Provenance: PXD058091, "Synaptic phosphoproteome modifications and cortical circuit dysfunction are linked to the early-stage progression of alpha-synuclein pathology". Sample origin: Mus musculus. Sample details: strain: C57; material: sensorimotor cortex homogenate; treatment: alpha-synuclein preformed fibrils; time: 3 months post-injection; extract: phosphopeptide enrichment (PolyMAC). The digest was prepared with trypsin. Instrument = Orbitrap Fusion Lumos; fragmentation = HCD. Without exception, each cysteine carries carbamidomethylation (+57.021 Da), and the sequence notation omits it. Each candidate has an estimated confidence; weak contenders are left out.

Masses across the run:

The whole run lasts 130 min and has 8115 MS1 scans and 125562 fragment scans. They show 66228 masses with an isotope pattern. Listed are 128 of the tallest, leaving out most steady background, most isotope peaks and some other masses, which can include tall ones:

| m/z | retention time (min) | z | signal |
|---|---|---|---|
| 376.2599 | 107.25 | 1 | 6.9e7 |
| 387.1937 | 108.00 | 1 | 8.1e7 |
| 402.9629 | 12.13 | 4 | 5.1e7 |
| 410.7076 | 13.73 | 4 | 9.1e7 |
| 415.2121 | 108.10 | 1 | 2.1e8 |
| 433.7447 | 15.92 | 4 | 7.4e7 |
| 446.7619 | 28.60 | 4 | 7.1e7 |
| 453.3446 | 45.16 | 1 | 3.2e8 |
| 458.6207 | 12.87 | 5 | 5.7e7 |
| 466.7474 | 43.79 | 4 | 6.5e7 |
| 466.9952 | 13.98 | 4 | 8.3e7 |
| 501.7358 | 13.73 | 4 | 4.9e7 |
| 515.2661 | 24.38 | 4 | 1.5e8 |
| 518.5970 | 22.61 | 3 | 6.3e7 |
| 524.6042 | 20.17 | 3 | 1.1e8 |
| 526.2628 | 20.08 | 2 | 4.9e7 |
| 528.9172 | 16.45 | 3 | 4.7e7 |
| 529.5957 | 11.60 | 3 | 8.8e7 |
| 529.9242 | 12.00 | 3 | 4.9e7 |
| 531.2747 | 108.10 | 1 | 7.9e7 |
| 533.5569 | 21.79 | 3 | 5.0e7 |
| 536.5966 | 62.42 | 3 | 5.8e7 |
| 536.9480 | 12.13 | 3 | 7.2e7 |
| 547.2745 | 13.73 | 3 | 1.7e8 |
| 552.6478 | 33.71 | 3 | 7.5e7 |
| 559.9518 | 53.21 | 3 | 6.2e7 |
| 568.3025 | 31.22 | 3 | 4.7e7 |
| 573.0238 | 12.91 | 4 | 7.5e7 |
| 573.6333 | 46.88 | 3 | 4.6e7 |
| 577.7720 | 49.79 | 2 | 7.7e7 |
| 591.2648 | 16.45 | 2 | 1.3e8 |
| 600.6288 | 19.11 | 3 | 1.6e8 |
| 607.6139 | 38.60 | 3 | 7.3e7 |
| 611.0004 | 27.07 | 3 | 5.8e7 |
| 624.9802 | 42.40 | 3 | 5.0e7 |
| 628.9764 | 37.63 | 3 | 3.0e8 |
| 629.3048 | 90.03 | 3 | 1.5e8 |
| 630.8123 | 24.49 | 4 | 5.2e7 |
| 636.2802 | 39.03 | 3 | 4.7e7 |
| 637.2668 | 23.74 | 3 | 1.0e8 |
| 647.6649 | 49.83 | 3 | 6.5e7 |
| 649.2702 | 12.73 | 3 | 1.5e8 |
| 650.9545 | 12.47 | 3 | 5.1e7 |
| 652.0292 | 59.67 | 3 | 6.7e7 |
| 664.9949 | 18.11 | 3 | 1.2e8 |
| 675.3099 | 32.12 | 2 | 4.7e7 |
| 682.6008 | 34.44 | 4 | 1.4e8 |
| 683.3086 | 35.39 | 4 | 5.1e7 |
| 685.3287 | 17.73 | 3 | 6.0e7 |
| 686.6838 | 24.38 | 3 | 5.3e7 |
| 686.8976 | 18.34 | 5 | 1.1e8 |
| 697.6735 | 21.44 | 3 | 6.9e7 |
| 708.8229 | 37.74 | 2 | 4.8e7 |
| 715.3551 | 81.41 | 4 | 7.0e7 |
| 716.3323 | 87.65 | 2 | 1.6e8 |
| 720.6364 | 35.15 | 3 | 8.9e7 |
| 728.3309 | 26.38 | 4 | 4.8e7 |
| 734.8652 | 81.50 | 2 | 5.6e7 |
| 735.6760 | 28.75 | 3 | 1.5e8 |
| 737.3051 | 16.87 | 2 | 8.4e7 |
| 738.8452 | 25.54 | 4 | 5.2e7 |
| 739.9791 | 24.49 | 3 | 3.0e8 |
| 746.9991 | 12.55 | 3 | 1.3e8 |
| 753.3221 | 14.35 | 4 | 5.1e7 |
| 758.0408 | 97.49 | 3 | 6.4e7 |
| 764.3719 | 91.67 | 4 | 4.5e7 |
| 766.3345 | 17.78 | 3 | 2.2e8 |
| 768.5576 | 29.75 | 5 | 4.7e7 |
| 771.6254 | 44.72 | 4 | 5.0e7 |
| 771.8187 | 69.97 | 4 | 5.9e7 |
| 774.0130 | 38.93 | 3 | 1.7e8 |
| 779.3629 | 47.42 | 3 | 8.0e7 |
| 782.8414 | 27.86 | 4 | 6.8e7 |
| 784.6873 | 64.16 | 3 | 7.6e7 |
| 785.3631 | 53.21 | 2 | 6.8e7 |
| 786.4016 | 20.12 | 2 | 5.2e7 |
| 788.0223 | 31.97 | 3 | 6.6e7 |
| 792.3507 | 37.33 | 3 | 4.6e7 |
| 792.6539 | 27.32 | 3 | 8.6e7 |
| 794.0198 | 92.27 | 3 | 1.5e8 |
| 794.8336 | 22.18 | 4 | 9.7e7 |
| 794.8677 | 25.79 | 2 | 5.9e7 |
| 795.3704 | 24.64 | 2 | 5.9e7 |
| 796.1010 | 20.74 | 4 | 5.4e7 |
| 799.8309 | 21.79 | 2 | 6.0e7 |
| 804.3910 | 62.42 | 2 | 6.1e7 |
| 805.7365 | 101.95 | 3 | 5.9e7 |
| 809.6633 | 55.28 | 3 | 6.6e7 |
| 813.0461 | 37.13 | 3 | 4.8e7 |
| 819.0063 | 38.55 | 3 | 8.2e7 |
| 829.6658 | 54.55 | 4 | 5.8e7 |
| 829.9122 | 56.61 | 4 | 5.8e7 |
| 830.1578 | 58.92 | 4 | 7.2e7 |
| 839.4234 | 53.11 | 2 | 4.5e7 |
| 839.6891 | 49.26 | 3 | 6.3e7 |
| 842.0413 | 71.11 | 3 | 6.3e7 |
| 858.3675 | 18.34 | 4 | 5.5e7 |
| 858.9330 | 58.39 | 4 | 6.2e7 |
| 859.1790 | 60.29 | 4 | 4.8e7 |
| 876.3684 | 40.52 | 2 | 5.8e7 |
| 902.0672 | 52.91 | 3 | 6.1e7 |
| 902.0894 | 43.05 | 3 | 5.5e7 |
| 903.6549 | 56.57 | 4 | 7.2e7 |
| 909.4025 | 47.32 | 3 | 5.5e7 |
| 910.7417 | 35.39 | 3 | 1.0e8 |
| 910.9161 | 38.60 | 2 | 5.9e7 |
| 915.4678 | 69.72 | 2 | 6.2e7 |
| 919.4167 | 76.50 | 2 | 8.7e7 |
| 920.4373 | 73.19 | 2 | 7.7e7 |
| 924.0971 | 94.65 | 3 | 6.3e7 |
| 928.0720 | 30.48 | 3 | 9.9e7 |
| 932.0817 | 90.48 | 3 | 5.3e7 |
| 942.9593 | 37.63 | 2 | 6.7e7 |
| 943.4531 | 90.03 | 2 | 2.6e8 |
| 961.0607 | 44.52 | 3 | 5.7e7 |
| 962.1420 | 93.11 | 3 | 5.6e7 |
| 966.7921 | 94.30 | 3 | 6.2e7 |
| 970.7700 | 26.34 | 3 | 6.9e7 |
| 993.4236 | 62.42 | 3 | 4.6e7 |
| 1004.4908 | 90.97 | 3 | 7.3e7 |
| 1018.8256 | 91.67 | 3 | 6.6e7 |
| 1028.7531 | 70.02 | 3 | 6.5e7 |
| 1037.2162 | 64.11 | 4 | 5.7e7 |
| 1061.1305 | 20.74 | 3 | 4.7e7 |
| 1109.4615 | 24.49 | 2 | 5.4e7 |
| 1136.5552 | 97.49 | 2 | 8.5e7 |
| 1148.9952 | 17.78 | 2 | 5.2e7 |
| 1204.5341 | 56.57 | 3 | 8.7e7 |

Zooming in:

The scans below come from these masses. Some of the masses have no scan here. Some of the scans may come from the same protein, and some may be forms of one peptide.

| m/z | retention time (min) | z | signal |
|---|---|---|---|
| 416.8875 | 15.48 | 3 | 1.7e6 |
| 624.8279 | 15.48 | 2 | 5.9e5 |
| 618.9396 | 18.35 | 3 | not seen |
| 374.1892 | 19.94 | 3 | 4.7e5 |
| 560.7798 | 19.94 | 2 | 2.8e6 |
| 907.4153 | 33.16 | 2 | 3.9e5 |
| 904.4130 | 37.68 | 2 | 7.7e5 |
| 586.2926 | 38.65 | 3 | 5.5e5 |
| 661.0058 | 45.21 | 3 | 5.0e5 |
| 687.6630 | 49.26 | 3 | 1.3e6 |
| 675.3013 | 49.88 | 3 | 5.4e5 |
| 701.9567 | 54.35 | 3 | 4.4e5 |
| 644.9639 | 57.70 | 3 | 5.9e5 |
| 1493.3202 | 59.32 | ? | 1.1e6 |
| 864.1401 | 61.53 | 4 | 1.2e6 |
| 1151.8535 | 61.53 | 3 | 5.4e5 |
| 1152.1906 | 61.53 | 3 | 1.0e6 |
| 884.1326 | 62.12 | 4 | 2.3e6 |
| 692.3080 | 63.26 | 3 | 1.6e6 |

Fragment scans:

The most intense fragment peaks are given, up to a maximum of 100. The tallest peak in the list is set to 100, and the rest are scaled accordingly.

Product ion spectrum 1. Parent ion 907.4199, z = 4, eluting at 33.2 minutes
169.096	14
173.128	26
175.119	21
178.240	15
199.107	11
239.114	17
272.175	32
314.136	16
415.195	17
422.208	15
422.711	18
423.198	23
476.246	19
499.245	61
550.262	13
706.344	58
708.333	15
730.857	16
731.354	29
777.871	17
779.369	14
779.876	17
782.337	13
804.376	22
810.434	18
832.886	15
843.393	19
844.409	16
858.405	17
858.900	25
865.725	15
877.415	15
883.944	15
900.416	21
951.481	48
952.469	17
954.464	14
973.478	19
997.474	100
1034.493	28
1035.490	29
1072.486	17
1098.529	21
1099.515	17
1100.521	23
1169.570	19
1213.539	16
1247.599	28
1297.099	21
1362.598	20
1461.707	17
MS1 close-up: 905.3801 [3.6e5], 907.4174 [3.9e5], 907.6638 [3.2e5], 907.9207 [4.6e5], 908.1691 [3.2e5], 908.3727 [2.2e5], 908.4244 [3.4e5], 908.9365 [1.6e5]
Putative peptide: IWDPTPSHTPAGAATPGRGDT(+79.97)PGHATPGHGGATSSAR (low); IWDPTPSHTPAGAAT(+79.97)PGRGDTPGHATPGHGGATSSAR (low)
These differ only in where the modification sits.
Source protein: Splicing factor 3B subunit 1 (Sf3b1, Q99NB9)
Peaks accounted for (top candidate): 169.10 (internal PA); 175.12 (y1); 199.11 (internal PT); 239.11 (internal HT); 272.18 (a2); 314.14 (internal DPT); 415.20 (b3); 422.21 (y9^2); 423.20 (internal TPSH); 499.25 (y11^2); 706.34 (y8); 730.86 (y16^2); 779.37 (b7-H2O); 843.39 (y9); 858.41 (y19-H3PO4^2); 858.90 (y19-H3PO4^2 isotope); 877.42 (b26^3); 900.42 (y10); 997.47 (y11); 1035.49 (b9); 1098.53 (y12); 1099.52 (y24-H3PO4^2); 1169.57 (y13); 1247.60 (y28-H3PO4^2)

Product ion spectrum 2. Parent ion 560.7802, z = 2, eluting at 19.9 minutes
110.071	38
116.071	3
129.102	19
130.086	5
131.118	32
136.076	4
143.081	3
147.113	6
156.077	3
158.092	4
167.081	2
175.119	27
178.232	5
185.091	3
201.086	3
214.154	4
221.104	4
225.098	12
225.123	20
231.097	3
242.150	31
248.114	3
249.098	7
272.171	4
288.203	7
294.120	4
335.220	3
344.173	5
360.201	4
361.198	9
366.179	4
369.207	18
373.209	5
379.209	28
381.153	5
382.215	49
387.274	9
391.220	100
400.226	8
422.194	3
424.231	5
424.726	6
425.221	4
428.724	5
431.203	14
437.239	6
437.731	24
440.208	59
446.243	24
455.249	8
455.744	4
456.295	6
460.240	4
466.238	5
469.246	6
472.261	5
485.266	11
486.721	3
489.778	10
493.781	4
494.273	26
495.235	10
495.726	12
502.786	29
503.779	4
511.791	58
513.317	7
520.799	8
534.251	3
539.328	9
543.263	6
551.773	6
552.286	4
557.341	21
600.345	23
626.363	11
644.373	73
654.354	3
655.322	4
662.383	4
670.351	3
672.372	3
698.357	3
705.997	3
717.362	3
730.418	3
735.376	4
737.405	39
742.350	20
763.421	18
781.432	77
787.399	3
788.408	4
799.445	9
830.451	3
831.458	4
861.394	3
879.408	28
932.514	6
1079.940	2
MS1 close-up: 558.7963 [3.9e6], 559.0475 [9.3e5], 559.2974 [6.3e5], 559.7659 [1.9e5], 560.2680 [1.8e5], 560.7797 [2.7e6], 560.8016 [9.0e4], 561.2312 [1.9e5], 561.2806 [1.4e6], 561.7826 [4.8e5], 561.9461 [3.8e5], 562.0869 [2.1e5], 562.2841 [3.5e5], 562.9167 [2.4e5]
Putative peptide: LQHSTS(+79.97)VLR (high); LQHST(+79.97)SVLR (very low)
These differ only in where the modification sits.
Source protein: IQ motif and SEC7 domain-containing protein 1 (Iqsec1, Q8R0S2)
Peaks accounted for (top candidate): 110.07 (imm H); 158.09 (y1-NH3); 175.12 (y1); 214.15 (a2); 225.10 (internal HS); 225.12 (b2-NH3); 242.15 (b2); 288.20 (y2); 361.20 (b3-H2O); 379.21 (b3); 387.27 (y3); 391.22 (y7-H3PO4^2); 431.20 (y7-H2O^2); 440.21 (y7^2); 455.25 (y8-H3PO4^2); 456.30 (y4-H3PO4); 466.24 (b4); 495.24 (y8-H2O^2); 495.73 (y8-NH3^2); 511.79 (precursor-H3PO4^2); 551.77 (precursor-H2O^2); 557.34 (y5-H3PO4); 644.37 (y6-H3PO4); 655.32 (y5); 735.38 (b7-H3PO4); 742.35 (y6); 781.43 (y7-H3PO4); 861.39 (y7-H2O); 879.41 (y7)

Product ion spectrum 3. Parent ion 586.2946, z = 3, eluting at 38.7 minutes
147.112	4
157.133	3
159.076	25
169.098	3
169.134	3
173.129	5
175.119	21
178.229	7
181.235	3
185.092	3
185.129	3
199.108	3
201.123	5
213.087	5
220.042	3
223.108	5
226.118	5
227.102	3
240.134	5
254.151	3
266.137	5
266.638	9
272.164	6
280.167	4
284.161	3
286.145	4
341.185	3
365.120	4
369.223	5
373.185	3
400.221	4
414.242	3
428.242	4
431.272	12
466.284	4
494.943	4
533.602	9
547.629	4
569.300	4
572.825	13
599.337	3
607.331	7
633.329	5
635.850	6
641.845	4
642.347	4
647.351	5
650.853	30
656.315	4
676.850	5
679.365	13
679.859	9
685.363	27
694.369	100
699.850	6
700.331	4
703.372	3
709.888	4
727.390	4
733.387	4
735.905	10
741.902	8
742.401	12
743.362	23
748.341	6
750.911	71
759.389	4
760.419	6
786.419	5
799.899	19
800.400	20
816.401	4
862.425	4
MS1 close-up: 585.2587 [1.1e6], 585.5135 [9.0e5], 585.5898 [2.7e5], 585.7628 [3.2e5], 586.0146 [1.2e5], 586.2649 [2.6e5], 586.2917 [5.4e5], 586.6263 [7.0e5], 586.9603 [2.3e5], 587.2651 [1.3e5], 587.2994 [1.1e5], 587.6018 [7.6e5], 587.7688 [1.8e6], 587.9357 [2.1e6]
Putative peptide: SALSSS(+79.97)LRDLSEAGKR (very high)
Source protein: IQ motif and SEC7 domain-containing protein 1 (Iqsec1, Q8R0S2)
Peaks accounted for: 157.13 (internal AL-CO); 159.08 (b2); 173.13 (internal LS-CO); 175.12 (y1); 185.13 (internal AL); 201.12 (internal LS); 254.15 (b3-H2O); 272.16 (b3); 341.19 (b4-H2O); 414.24 (y4-NH3); 431.27 (y4); 533.60 (y14^3); 572.83 (y10^2); 607.33 (y11-H3PO4^2); 647.35 (y6); 650.85 (y12-H3PO4^2); 656.32 (y11^2); 694.37 (y13-H3PO4^2); 699.85 (y12^2); 743.36 (y13^2); 750.91 (y14-H3PO4^2); 760.42 (y7); 786.42 (y15-H3PO4^2); 799.90 (y14^2); 800.40 (y14^2 isotope)

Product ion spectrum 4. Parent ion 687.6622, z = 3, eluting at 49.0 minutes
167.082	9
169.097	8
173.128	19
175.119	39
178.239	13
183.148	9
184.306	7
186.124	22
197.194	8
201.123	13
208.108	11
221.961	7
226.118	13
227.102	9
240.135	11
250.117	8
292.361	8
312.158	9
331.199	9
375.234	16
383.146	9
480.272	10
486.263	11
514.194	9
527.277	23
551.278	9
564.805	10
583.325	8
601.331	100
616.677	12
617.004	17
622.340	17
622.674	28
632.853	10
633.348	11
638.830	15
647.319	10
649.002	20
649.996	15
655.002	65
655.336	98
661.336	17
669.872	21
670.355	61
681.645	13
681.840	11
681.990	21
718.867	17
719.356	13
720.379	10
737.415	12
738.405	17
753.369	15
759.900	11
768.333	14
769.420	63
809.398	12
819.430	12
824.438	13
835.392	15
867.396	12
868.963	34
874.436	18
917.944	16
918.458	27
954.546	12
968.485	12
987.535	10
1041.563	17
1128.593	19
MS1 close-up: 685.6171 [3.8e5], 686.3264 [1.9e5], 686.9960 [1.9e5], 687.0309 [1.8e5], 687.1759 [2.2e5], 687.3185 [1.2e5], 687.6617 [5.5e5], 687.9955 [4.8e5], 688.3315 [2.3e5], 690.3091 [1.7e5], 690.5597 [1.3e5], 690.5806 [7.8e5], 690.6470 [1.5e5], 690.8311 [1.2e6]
Putative peptide: KSLES(+79.97)PLSSGKVS(+79.97)PESIR (very high)
Source protein: Protein turtle homolog B (Igsf9b, E9PZ19)
Peaks accounted for: 173.13 (internal SL-CO); 175.12 (y1); 186.12 (internal GK); 201.12 (internal SL); 227.10 (internal PE); 375.23 (y3); 486.26 (y4-H2O); 527.28 (b5-H3PO4); 564.81 (y11-H3PO4^2); 583.33 (y5-H2O); 601.33 (y5); 647.32 (b12^2); 655.00 (precursor-H3PO4^3); 655.34 (precursor-H3PO4^3 isotope); 661.34 (y12-H2O^2); 669.87 (y13-H3PO4^2); 670.36 (y6-H3PO4); 681.65 (precursor-H2O^3); 681.84 (b13-H3PO4^2); 681.99 (precursor-NH3^3); 718.87 (y13^2); 737.42 (b7-H3PO4); 753.37 (y14-H3PO4^2); 768.33 (y6); 769.42 (y7-H3PO4); 824.44 (b8-H3PO4); 835.39 (b7); 867.40 (y7); 874.44 (y16-H3PO4^2); 917.94 (y17-H3PO4^2); 954.55 (y9-H3PO4); 1041.56 (y10-H3PO4); 1128.59 (y11-H3PO4)

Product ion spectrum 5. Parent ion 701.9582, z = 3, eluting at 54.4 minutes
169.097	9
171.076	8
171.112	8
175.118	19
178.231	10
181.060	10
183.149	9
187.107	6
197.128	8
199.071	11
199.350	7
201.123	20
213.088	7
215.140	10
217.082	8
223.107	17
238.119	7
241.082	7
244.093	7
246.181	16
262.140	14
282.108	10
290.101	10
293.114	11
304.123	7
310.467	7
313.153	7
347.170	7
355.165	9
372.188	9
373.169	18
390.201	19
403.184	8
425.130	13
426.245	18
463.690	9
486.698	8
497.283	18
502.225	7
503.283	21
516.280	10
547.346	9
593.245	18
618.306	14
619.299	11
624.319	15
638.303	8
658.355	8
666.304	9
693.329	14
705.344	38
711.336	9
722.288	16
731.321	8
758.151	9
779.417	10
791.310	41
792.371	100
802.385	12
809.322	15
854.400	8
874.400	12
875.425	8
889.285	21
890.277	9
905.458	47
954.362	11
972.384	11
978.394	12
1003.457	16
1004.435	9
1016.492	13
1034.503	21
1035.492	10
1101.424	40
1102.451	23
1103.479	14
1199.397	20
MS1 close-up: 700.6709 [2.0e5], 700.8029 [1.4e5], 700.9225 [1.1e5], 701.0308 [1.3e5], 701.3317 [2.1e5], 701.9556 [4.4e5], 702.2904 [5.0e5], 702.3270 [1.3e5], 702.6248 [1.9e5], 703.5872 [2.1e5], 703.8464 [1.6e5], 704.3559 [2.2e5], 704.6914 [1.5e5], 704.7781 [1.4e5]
Putative peptide: S(+79.97)RSLS(+79.97)ESYELSSDLQDK (moderate); SRS(+79.97)LS(+79.97)ESYELSSDLQDK (very low)
These differ only in where the modification sits.
Source protein: IQ motif and SEC7 domain-containing protein 1 (Iqsec1, Q8R0S2)
Peaks accounted for (top candidate): 199.07 (internal ES-H2O); 201.12 (internal SL); 217.08 (internal ES); 244.09 (internal QD); 262.14 (y2); 290.10 (internal SSD); 293.11 (internal YE); 372.19 (y3-H2O); 373.17 (y3-NH3); 390.20 (y3); 403.18 (internal LSSD); 426.25 (b4-H3PO4); 486.70 (b8-H3PO4^2); 503.28 (y4); 593.25 (b5-H3PO4); 618.31 (y5); 705.34 (y6); 722.29 (b6-H3PO4); 792.37 (y7); 809.32 (b7-H3PO4); 889.29 (b7-H2O); 890.28 (b7-NH3); 905.46 (y8); 972.38 (b8-H3PO4); 1016.49 (y9-H2O); 1034.50 (y9); 1101.42 (b9-H3PO4); 1199.40 (b9)

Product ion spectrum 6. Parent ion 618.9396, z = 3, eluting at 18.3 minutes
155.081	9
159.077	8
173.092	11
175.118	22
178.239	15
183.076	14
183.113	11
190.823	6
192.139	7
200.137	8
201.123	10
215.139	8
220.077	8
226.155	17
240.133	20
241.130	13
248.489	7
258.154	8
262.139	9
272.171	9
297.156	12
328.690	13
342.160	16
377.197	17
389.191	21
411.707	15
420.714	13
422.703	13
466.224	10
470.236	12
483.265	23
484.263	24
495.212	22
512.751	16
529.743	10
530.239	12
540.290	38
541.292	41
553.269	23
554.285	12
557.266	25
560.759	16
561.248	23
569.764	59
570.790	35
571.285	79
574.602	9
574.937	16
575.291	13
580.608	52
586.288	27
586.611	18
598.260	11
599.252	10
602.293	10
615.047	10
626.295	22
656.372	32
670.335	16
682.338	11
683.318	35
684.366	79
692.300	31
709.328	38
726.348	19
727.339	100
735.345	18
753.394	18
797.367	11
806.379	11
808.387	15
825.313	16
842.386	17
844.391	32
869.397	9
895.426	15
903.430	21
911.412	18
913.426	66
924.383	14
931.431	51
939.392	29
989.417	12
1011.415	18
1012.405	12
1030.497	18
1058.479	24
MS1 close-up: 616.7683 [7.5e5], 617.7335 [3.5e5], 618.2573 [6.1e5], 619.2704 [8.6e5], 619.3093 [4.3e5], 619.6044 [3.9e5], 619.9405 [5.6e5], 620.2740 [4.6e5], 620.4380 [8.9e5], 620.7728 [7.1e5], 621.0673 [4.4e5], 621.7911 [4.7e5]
Putative peptide: TRPESICSVTS(+79.97)SGHEK (high); TRPESICSVTSS(+79.97)GHEK (very low)
These differ only in where the modification sits.
Source protein: Pleckstrin homology domain containing, family A member 5 (Plekha5, E9Q6H8)
Peaks accounted for (top candidate): 241.13 (b2-NH3); 258.15 (b2); 422.70 (b7^2); 466.22 (b8^2); 470.24 (y4); 553.27 (b5-H2O); 557.27 (y5); 571.29 (b5); 586.29 (precursor-H3PO4^3); 626.30 (y6-H3PO4); 656.37 (a6); 684.37 (b6); 727.34 (y7-H3PO4); 825.31 (y7); 844.39 (b7); 903.43 (a8); 913.43 (b8-H2O); 924.38 (y8); 931.43 (b8); 1011.42 (y9); 1030.50 (b9)

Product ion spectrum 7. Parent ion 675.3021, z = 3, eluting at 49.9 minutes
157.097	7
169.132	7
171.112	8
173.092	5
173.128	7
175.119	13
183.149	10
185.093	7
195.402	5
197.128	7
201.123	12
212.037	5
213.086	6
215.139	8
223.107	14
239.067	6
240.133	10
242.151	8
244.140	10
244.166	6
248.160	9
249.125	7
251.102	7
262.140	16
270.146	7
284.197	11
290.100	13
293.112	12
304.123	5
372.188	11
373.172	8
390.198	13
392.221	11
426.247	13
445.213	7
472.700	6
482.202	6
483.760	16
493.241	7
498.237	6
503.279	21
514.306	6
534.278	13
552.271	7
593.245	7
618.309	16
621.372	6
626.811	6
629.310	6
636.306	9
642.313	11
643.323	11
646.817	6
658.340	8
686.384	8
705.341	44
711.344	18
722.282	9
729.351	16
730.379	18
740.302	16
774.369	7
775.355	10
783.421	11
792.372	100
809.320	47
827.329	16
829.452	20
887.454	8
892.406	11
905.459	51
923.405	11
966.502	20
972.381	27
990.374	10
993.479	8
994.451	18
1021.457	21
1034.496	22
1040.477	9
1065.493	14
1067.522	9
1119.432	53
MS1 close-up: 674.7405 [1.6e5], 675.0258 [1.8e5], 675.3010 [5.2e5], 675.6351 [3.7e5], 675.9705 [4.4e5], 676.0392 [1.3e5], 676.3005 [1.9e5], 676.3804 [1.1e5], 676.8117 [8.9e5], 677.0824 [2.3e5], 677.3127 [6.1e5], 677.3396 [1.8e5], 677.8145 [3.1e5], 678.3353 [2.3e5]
Putative peptide: SRS(+79.97)LSESYELSSDLQDK (high); S(+79.97)RSLSESYELSSDLQDK (very low)
These differ only in where the modification sits.
Source protein: IQ motif and SEC7 domain-containing protein 1 (Iqsec1, Q8R0S2)
Peaks accounted for (top candidate): 173.13 (internal LS-CO); 201.12 (internal LS); 223.11 (internal SY-CO); 242.15 (internal LQ); 244.14 (b2); 251.10 (internal SY); 262.14 (y2); 290.10 (internal SSD); 293.11 (internal YE); 372.19 (y3-H2O); 373.17 (y3-NH3); 390.20 (y3); 426.25 (b4-H3PO4); 503.28 (y4); 593.25 (b5-H2O); 618.31 (y5); 642.31 (b6-H3PO4); 705.34 (y6); 722.28 (b6-H2O); 729.35 (b7-H3PO4); 740.30 (b6); 774.37 (y7-H2O); 775.36 (y7-NH3); 792.37 (y7); 809.32 (b7-H2O); 827.33 (b7); 887.45 (y8-H2O); 892.41 (b8-H3PO4); 905.46 (y8); 972.38 (b8-H2O); 1021.46 (b9-H3PO4); 1034.50 (y9); 1119.43 (b9)
Another precursor seems to contribute: LGITHVLNAAEGR, charge 2, m/z 675.88; its peaks: 171.11 (b2); 175.12 (y1); 284.20 (b3); 621.37 (b6); 730.38 (y7); 829.45 (y8)

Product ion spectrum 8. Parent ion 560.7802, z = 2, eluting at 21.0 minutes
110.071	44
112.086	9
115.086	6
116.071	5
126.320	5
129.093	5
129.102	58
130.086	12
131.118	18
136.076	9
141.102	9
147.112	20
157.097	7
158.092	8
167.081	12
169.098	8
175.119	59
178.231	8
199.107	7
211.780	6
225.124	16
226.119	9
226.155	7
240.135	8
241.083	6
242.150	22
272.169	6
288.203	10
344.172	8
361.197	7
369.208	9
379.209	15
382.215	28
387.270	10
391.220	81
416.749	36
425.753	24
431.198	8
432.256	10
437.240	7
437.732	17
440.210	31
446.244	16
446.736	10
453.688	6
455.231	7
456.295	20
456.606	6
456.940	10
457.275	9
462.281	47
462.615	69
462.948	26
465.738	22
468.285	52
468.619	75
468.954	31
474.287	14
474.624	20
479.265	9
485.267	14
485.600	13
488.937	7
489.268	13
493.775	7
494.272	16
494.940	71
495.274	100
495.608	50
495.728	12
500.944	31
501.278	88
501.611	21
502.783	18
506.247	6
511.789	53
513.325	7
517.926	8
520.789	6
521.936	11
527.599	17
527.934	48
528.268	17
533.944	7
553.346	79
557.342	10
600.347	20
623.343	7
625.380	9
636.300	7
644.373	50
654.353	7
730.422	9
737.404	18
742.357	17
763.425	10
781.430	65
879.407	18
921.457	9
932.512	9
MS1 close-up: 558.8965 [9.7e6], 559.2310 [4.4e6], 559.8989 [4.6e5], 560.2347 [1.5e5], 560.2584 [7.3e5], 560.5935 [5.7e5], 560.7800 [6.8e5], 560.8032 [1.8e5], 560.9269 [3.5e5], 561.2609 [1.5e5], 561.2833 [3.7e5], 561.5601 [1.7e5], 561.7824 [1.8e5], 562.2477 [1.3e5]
Same precursor as scan 2. Shared peaks include that scan's b2, b3, y1, y2, y3, y6, y7 and y7^2.
Putative peptide: LQHSTS(+79.97)VLR (high); LQHS(+79.97)TSVLR (very low); LQHST(+79.97)SVLR (very low)
These differ only in where the modification sits.
Source protein: IQ motif and SEC7 domain-containing protein 1 (Iqsec1, Q8R0S2)
Peaks accounted for (top candidate): 110.07 (imm H); 112.09 (imm R-NH3); 158.09 (y1-NH3); 175.12 (y1); 225.12 (b2-NH3); 242.15 (b2); 288.20 (y2); 361.20 (b3-H2O); 379.21 (b3); 387.27 (y3); 391.22 (y7-H3PO4^2); 431.20 (y7-H2O^2); 440.21 (y7^2); 456.30 (y4-H3PO4); 495.73 (y8-NH3^2); 511.79 (precursor-H3PO4^2); 557.34 (y5-H3PO4); 636.30 (b6-H3PO4); 644.37 (y6-H3PO4); 742.36 (y6); 781.43 (y7-H3PO4); 879.41 (y7)

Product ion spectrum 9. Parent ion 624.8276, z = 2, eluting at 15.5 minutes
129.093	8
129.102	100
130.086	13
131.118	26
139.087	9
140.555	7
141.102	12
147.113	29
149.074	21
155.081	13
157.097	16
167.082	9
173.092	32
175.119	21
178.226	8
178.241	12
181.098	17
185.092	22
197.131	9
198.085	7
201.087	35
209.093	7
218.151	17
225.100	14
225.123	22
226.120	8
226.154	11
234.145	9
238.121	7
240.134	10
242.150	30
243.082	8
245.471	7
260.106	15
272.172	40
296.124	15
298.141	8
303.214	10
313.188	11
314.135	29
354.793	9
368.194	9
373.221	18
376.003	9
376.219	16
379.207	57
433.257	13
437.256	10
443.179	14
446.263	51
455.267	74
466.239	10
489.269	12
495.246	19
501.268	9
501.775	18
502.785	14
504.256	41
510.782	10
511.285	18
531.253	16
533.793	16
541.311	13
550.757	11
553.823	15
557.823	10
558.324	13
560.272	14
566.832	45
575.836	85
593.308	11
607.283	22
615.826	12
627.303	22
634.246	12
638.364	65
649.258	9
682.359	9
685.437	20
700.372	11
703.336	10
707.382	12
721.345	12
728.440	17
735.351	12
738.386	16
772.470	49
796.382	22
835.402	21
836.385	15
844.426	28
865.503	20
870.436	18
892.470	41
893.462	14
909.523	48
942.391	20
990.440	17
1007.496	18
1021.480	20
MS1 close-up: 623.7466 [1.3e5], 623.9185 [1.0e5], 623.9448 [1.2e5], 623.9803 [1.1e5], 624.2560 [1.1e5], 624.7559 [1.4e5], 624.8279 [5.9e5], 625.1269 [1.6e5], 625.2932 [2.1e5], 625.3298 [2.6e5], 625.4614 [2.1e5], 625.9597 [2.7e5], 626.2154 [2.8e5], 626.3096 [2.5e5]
Against scan 2, the neutral mass is about 128.09 Da heavier. Shared peaks include that scan's b2, b3 and b4. Shifted by that mass, divided by the ion's charge: that scan's y1 to 303.21 (y2 here), y6 to 870.44 (y7 here), y7 to 1007.50 (y8 here), y7^2 to 504.26 (y8^2 here).
Putative peptide: LQHSTS(+79.97)VLRK (high); LQHST(+79.97)SVLRK (very low)
These differ only in where the modification sits.
Source protein: IQ motif and SEC7 domain-containing protein 1 (Iqsec1, Q8R0S2)
Peaks accounted for (top candidate): 129.10 (y1-H2O); 130.09 (y1-NH3); 147.11 (y1); 225.12 (b2-NH3); 242.15 (b2); 303.21 (y2); 368.19 (b7-H3PO4^2); 379.21 (b3); 455.27 (y8-H3PO4^2); 466.24 (b4); 495.25 (y8-H2O^2); 502.79 (b9-H3PO4^2); 504.26 (y8^2); 575.84 (precursor-H3PO4^2); 615.83 (precursor-H2O^2); 682.36 (y5); 685.44 (y6-H3PO4); 772.47 (y7-H3PO4); 870.44 (y7); 909.52 (y8-H3PO4); 1007.50 (y8)

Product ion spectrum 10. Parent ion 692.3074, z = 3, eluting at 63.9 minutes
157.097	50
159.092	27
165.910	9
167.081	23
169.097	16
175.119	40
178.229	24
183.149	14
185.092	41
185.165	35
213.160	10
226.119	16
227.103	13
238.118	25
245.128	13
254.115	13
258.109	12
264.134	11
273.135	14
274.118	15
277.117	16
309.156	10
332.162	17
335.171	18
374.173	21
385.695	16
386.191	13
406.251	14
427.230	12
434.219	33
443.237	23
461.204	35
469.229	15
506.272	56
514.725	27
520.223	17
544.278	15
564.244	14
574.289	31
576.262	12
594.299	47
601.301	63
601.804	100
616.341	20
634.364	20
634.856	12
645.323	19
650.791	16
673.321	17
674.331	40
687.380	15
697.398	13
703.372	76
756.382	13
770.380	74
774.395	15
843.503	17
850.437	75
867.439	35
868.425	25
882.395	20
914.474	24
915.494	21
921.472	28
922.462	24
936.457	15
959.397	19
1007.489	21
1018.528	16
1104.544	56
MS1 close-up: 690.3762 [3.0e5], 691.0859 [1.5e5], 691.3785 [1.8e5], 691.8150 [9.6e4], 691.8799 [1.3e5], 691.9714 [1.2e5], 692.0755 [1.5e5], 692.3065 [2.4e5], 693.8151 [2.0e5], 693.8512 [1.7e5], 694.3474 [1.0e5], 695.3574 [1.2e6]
Putative peptide: ETRNSWDS(+79.97)PAFSNDVIR selected as M+1 (moderate); ETRN(+0.98)SWDS(+79.97)PAFSNDVIR (very low); ETRNS(+79.97)WDSPAFSNDVIR selected as M+1 (very low)
Source protein: IQ motif and SEC7 domain-containing protein 1 (Iqsec1, Q8R0S2)
Peaks accounted for (top candidate): 159.09 (imm W); 175.12 (y1); 544.28 (y10-H3PO4^2); 616.34 (y5); 703.37 (y6); 850.44 (y7); 921.47 (y8); 1018.53 (y9)

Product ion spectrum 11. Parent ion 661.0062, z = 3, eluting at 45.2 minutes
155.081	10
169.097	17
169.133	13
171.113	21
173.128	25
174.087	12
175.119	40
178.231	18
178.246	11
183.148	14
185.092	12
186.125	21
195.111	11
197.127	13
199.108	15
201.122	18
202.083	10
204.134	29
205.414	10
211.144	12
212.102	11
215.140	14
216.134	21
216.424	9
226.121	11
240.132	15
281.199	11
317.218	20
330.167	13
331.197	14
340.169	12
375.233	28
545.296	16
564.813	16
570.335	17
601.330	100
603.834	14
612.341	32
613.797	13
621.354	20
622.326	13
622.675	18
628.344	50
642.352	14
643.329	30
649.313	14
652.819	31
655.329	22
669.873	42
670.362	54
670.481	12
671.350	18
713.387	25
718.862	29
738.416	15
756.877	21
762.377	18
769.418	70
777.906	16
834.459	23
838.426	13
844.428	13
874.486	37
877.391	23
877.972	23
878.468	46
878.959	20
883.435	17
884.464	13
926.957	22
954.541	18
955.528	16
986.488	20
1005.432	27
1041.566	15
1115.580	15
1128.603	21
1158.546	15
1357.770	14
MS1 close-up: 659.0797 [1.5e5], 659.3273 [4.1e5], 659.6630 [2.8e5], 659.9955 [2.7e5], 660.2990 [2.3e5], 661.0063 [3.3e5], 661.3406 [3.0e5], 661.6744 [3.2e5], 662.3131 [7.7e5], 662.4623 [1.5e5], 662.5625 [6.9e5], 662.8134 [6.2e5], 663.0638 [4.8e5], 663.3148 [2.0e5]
Against scan 4, the neutral mass is about 79.97 Da lighter. Shared peaks include that scan's y1, y3, y5 and y13^2.
Putative peptide: KSLESPLSSGKVS(+79.97)PESIR (very high)
Source protein: Protein turtle homolog B (Igsf9b, E9PZ19)
Peaks accounted for: 173.13 (internal SL-CO); 175.12 (y1); 183.15 (internal PL-CO); 185.09 (internal SP); 186.13 (internal GK); 199.11 (b2-NH3); 201.12 (internal SL); 211.14 (internal PL); 216.13 (b2); 330.17 (internal SLE); 375.23 (y3); 545.30 (b5); 564.81 (y11-H3PO4^2); 601.33 (y5); 613.80 (y11^2); 621.35 (y12-H3PO4^2); 628.34 (precursor-H3PO4^3); 642.35 (b6); 655.33 (precursor-NH3^3); 669.87 (y13-H3PO4^2); 670.36 (y6-H3PO4); 713.39 (y14-H3PO4^2); 718.86 (y13^2); 738.42 (b7-NH3); 762.38 (y14^2); 769.42 (y7-H3PO4); 777.91 (y15-H3PO4^2); 834.46 (y16-H3PO4^2); 877.97 (y17-H3PO4^2); 878.47 (y17-H3PO4^2 isotope); 883.44 (y16^2); 926.96 (y17^2); 954.54 (y9-H3PO4); 1041.57 (y10-H3PO4); 1128.60 (y11-H3PO4)

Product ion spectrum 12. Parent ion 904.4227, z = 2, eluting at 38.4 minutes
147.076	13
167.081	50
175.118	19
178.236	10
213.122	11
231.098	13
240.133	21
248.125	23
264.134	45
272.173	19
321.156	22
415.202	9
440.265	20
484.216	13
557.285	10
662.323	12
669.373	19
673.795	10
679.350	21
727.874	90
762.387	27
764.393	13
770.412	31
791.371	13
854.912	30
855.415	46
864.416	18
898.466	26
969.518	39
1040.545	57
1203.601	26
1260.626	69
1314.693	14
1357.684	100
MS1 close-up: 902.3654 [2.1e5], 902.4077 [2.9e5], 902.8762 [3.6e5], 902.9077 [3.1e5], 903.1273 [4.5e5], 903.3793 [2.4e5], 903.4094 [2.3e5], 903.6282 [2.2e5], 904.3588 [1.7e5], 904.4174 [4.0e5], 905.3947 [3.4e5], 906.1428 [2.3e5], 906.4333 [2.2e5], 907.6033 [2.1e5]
Putative peptide: SVS(+79.97)PPGYAAQTAASPAPR (high); S(+79.97)VSPPGYAAQTAASPAPR (very low)
These differ only in where the modification sits.
Source protein: Adenylate cyclase type 5 (Adcy5, P84309)
Peaks accounted for (top candidate): 175.12 (y1); 272.17 (y2); 440.27 (y4); 669.37 (y7); 679.35 (y14^2); 727.87 (y15^2); 762.39 (y16-H3PO4^2); 770.41 (y8); 898.47 (y9); 969.52 (y10); 1040.55 (y11); 1203.60 (y12); 1260.63 (y13); 1357.68 (y14)

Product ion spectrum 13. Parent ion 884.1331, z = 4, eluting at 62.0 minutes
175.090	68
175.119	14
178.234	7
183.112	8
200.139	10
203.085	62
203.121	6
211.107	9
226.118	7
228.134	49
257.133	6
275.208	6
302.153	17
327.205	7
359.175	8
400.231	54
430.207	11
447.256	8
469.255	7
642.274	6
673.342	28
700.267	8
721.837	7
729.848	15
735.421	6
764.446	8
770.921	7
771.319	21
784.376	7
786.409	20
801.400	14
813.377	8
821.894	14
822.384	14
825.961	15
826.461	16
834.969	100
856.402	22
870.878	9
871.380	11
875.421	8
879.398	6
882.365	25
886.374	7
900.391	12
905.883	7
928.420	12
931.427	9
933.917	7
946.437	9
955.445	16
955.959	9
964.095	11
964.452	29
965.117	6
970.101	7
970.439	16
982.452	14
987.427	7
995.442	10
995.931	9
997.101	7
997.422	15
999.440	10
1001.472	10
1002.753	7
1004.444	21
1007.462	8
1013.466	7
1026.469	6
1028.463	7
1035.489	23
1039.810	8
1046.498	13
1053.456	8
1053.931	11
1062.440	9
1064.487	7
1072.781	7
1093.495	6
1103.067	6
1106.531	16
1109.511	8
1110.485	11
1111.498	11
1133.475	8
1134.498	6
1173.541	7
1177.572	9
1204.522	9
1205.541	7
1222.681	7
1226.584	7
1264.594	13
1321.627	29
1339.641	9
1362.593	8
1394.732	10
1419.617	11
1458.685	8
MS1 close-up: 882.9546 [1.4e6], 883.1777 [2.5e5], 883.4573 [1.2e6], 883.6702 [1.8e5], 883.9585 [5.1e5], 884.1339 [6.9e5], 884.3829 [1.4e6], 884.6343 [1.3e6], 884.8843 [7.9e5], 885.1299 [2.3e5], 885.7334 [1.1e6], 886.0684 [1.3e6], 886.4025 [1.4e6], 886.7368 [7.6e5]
Putative peptide: AMVQVSDQTMHSIPTS(+79.97)PSHGSAAAYQGFS(+79.97)PQR (moderate); AMVQVSDQTMHSIPT(+79.97)SPSHGSAAAYQGFS(+79.97)PQR (very low)
These differ only in where the modification sits.
Source protein: Pleckstrin homology domain containing, family A member 5 (Plekha5, E9Q6H8)
Peaks accounted for (top candidate): 175.09 (a2); 175.12 (y1); 200.14 (internal VQ-CO); 203.09 (b2); 226.12 (internal PQ); 228.13 (internal VQ); 302.15 (b3); 327.21 (internal VQV); 359.18 (internal MVQ); 400.23 (y3); 430.21 (b4); 469.26 (y4-H3PO4); 673.34 (y6-H3PO4); 729.85 (y14-H3PO4^2); 771.32 (y6); 801.40 (y7-H3PO4); 821.89 (y16-H3PO4^2); 870.88 (y16^2); 871.38 (y16^2 isotope); 964.45 (y8-H3PO4); 1004.44 (y19-H3PO4^2); 1035.49 (y9-H3PO4); 1062.44 (y8); 1106.53 (y10-H3PO4); 1133.48 (y9); 1177.57 (y11-H3PO4); 1204.52 (y10); 1264.59 (y12-H3PO4); 1321.63 (y13-H3PO4); 1362.59 (y12); 1419.62 (y13); 1458.69 (y14-H3PO4)

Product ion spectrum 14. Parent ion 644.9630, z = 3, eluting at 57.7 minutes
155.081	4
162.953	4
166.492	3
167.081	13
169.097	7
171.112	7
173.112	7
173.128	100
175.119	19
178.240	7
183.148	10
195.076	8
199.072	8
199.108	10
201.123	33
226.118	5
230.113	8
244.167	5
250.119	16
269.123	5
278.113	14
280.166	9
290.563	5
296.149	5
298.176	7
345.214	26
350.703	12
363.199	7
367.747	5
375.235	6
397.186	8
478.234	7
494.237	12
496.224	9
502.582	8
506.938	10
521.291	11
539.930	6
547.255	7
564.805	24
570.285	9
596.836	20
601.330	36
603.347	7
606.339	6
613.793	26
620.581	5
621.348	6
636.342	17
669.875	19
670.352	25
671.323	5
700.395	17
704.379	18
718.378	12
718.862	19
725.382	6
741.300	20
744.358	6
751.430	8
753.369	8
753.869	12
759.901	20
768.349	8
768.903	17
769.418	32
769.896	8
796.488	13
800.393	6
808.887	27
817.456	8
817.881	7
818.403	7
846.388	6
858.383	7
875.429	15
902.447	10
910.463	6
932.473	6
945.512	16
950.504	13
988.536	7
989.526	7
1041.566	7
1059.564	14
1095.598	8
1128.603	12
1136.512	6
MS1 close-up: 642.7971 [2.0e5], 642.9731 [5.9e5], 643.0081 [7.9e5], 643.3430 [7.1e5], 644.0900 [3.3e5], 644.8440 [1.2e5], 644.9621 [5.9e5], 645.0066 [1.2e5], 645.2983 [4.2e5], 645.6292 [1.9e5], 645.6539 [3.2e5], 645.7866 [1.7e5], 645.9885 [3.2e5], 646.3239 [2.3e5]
Relative to scan 11, the neutral mass is about 48.13 Da lighter. Recurring here: that scan's y1, y3, y5, y11^2 and y13^2.
Putative peptide: SLES(+79.97)PLSSGKVS(+79.97)PESIR (very high)
Source protein: Protein turtle homolog B (Igsf9b, E9PZ19)
Peaks accounted for: 173.13 (a2); 175.12 (y1); 201.12 (b2); 280.17 (internal PLS-H2O); 298.18 (internal PLS); 375.24 (y3); 521.29 (y10-H3PO4^2); 564.81 (y11-H3PO4^2); 601.33 (y5); 613.79 (y11^2); 621.35 (y12-H3PO4^2); 669.88 (y13-H3PO4^2); 670.35 (y6-H3PO4); 718.86 (y13^2); 753.37 (y14-H3PO4^2); 753.87 (y14-H3PO4^2 isotope); 769.42 (y7-H3PO4); 1041.57 (y10-H3PO4); 1128.60 (y11-H3PO4)

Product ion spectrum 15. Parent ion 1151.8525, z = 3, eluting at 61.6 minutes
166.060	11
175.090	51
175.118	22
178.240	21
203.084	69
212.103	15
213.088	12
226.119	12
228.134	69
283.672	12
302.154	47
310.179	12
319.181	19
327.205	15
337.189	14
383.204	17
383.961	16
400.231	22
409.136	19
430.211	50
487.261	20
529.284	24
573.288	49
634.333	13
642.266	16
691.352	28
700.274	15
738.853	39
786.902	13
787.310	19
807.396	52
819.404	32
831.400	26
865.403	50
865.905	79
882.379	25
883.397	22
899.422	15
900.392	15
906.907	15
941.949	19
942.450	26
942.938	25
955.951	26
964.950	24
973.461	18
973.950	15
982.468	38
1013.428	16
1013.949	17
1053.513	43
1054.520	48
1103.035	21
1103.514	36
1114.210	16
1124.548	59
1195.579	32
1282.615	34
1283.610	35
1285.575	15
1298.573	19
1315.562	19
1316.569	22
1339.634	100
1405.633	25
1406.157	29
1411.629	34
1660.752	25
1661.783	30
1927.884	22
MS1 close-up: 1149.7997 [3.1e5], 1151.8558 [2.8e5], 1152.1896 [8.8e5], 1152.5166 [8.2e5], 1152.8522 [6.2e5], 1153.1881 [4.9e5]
Putative peptide: AMVQVSDQTMHSIPTS(+79.97)PSHGSAAAYQGFSPQR (high)
Source protein: Pleckstrin homology domain containing, family A member 5 (Plekha5, E9Q6H8)
Peaks accounted for: 175.09 (a2); 175.12 (y1); 203.08 (b2); 226.12 (internal PQ); 228.13 (internal VQ); 302.15 (b3); 383.20 (y3-NH3); 400.23 (y3); 430.21 (b4); 487.26 (y4); 529.28 (b5); 634.33 (y5); 691.35 (y6); 738.85 (y14^2); 819.40 (y7); 865.40 (y17-H3PO4^2); 865.91 (y17-H3PO4^2 isotope); 942.45 (b9-H2O); 982.47 (y8); 1013.43 (y19^2); 1053.51 (y9); 1054.52 (y9 isotope); 1124.55 (y10); 1195.58 (y11); 1282.62 (y12); 1283.61 (y12 isotope); 1298.57 (b12-NH3); 1315.56 (b12); 1316.57 (b12 isotope); 1339.63 (y13); 1411.63 (b13-NH3); 1660.75 (y16); 1927.88 (y19-H3PO4)

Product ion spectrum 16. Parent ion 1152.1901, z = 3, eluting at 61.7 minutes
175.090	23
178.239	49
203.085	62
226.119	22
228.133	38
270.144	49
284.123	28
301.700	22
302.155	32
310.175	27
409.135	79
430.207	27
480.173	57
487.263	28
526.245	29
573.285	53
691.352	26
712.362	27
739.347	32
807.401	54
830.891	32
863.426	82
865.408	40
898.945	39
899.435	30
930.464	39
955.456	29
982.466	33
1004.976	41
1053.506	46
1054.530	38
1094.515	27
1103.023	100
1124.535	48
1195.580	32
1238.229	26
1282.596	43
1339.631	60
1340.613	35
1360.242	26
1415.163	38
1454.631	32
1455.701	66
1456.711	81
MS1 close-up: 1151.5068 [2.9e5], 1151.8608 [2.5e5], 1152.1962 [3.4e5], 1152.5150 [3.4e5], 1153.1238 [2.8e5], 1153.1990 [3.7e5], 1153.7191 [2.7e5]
Putative peptide: AMVQVSDQTMHSIPTS(+79.97)PSHGSAAAYQGFSPQR selected as M+1 (low); AMVQVSDQTMHS(+79.97)IPTSPSHGSAAAYQGFSPQR selected as M+1 (very low); AMVQVS(+79.97)DQTMHSIPTSPSHGSAAAYQGFSPQR selected as M+1 (very low); AMVQVSDQT(+79.97)MHSIPTSPSHGSAAAYQGFSPQR selected as M+1 (very low)
These differ only in where the modification sits.
Source protein: Pleckstrin homology domain containing, family A member 5 (Plekha5, E9Q6H8)
Peaks accounted for (top candidate): 175.09 (a2); 203.09 (b2); 302.16 (b3); 430.21 (b4); 487.26 (y4); 691.35 (y6); 830.89 (y16^2); 865.41 (y17-H3PO4^2); 982.47 (y8); 1053.51 (y9); 1124.54 (y10); 1195.58 (y11); 1282.60 (y12); 1339.63 (y13); 1454.63 (y27-NH3^2)

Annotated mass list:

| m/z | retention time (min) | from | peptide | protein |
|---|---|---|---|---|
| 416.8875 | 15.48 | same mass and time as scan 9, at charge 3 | LQHSTS(+79.97)VLRK (site uncertain) | Iqsec1 |
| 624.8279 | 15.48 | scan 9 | LQHSTS(+79.97)VLRK (site uncertain) | Iqsec1 |
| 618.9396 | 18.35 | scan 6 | TRPESICSVTS(+79.97)SGHEK (site uncertain) | Plekha5 |
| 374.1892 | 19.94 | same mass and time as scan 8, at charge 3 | LQHSTS(+79.97)VLR (site uncertain) | Iqsec1 |
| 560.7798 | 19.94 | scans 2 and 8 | LQHSTS(+79.97)VLR (site uncertain) | Iqsec1 |
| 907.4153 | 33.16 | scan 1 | IWDPTPSHTPAGAATPGRGDT(+79.97)PGHATPGHGGATSSAR (site uncertain) | Sf3b1 |
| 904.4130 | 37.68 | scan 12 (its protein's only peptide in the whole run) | SVS(+79.97)PPGYAAQTAASPAPR (site uncertain) | Adcy5 (rests on one peptide) |
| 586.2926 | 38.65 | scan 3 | SALSSS(+79.97)LRDLSEAGKR | Iqsec1 |
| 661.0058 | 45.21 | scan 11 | KSLESPLSSGKVS(+79.97)PESIR | Igsf9b |
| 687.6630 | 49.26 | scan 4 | KSLES(+79.97)PLSSGKVS(+79.97)PESIR | Igsf9b |
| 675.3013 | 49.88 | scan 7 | SRS(+79.97)LSESYELSSDLQDK (site uncertain) | Iqsec1 |
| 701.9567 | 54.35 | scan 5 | S(+79.97)RSLS(+79.97)ESYELSSDLQDK (site uncertain) | Iqsec1 |
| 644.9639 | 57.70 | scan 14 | SLES(+79.97)PLSSGKVS(+79.97)PESIR | Igsf9b |
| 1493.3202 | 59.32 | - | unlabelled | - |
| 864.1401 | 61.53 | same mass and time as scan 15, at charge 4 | AMVQVSDQTMHSIPTS(+79.97)PSHGSAAAYQGFSPQR | Plekha5 |
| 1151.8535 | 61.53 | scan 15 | AMVQVSDQTMHSIPTS(+79.97)PSHGSAAAYQGFSPQR | Plekha5 |
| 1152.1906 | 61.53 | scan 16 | AMVQVSDQTMHSIPTS(+79.97)PSHGSAAAYQGFSPQR selected as M+1 (site uncertain) | Plekha5 |
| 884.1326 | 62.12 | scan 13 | AMVQVSDQTMHSIPTS(+79.97)PSHGSAAAYQGFS(+79.97)PQR (site uncertain) | Plekha5 |
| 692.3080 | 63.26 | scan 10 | ETRNSWDS(+79.97)PAFSNDVIR selected as M+1 (modification uncertain) | Iqsec1 |

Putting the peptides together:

- Scans 2, 3, 5, 7, 8, 9 and 10: 5 peptides of IQ motif and SEC7 domain-containing protein 1 (Iqsec1, Q8R0S2). These scans cover residues 83-92, 102-118, 506-522 and 918-933 of its 961 residues.
- Scans 4, 11 and 14: 2 peptides of Protein turtle homolog B (Igsf9b, E9PZ19). These scans cover residues 771-788 of its 1328 residues.
- Scans 6, 13, 15 and 16: 2 peptides of Pleckstrin homology domain containing, family A member 5 (Plekha5, E9Q6H8). These scans cover residues 474-489 and 535-566 of its 1269 residues.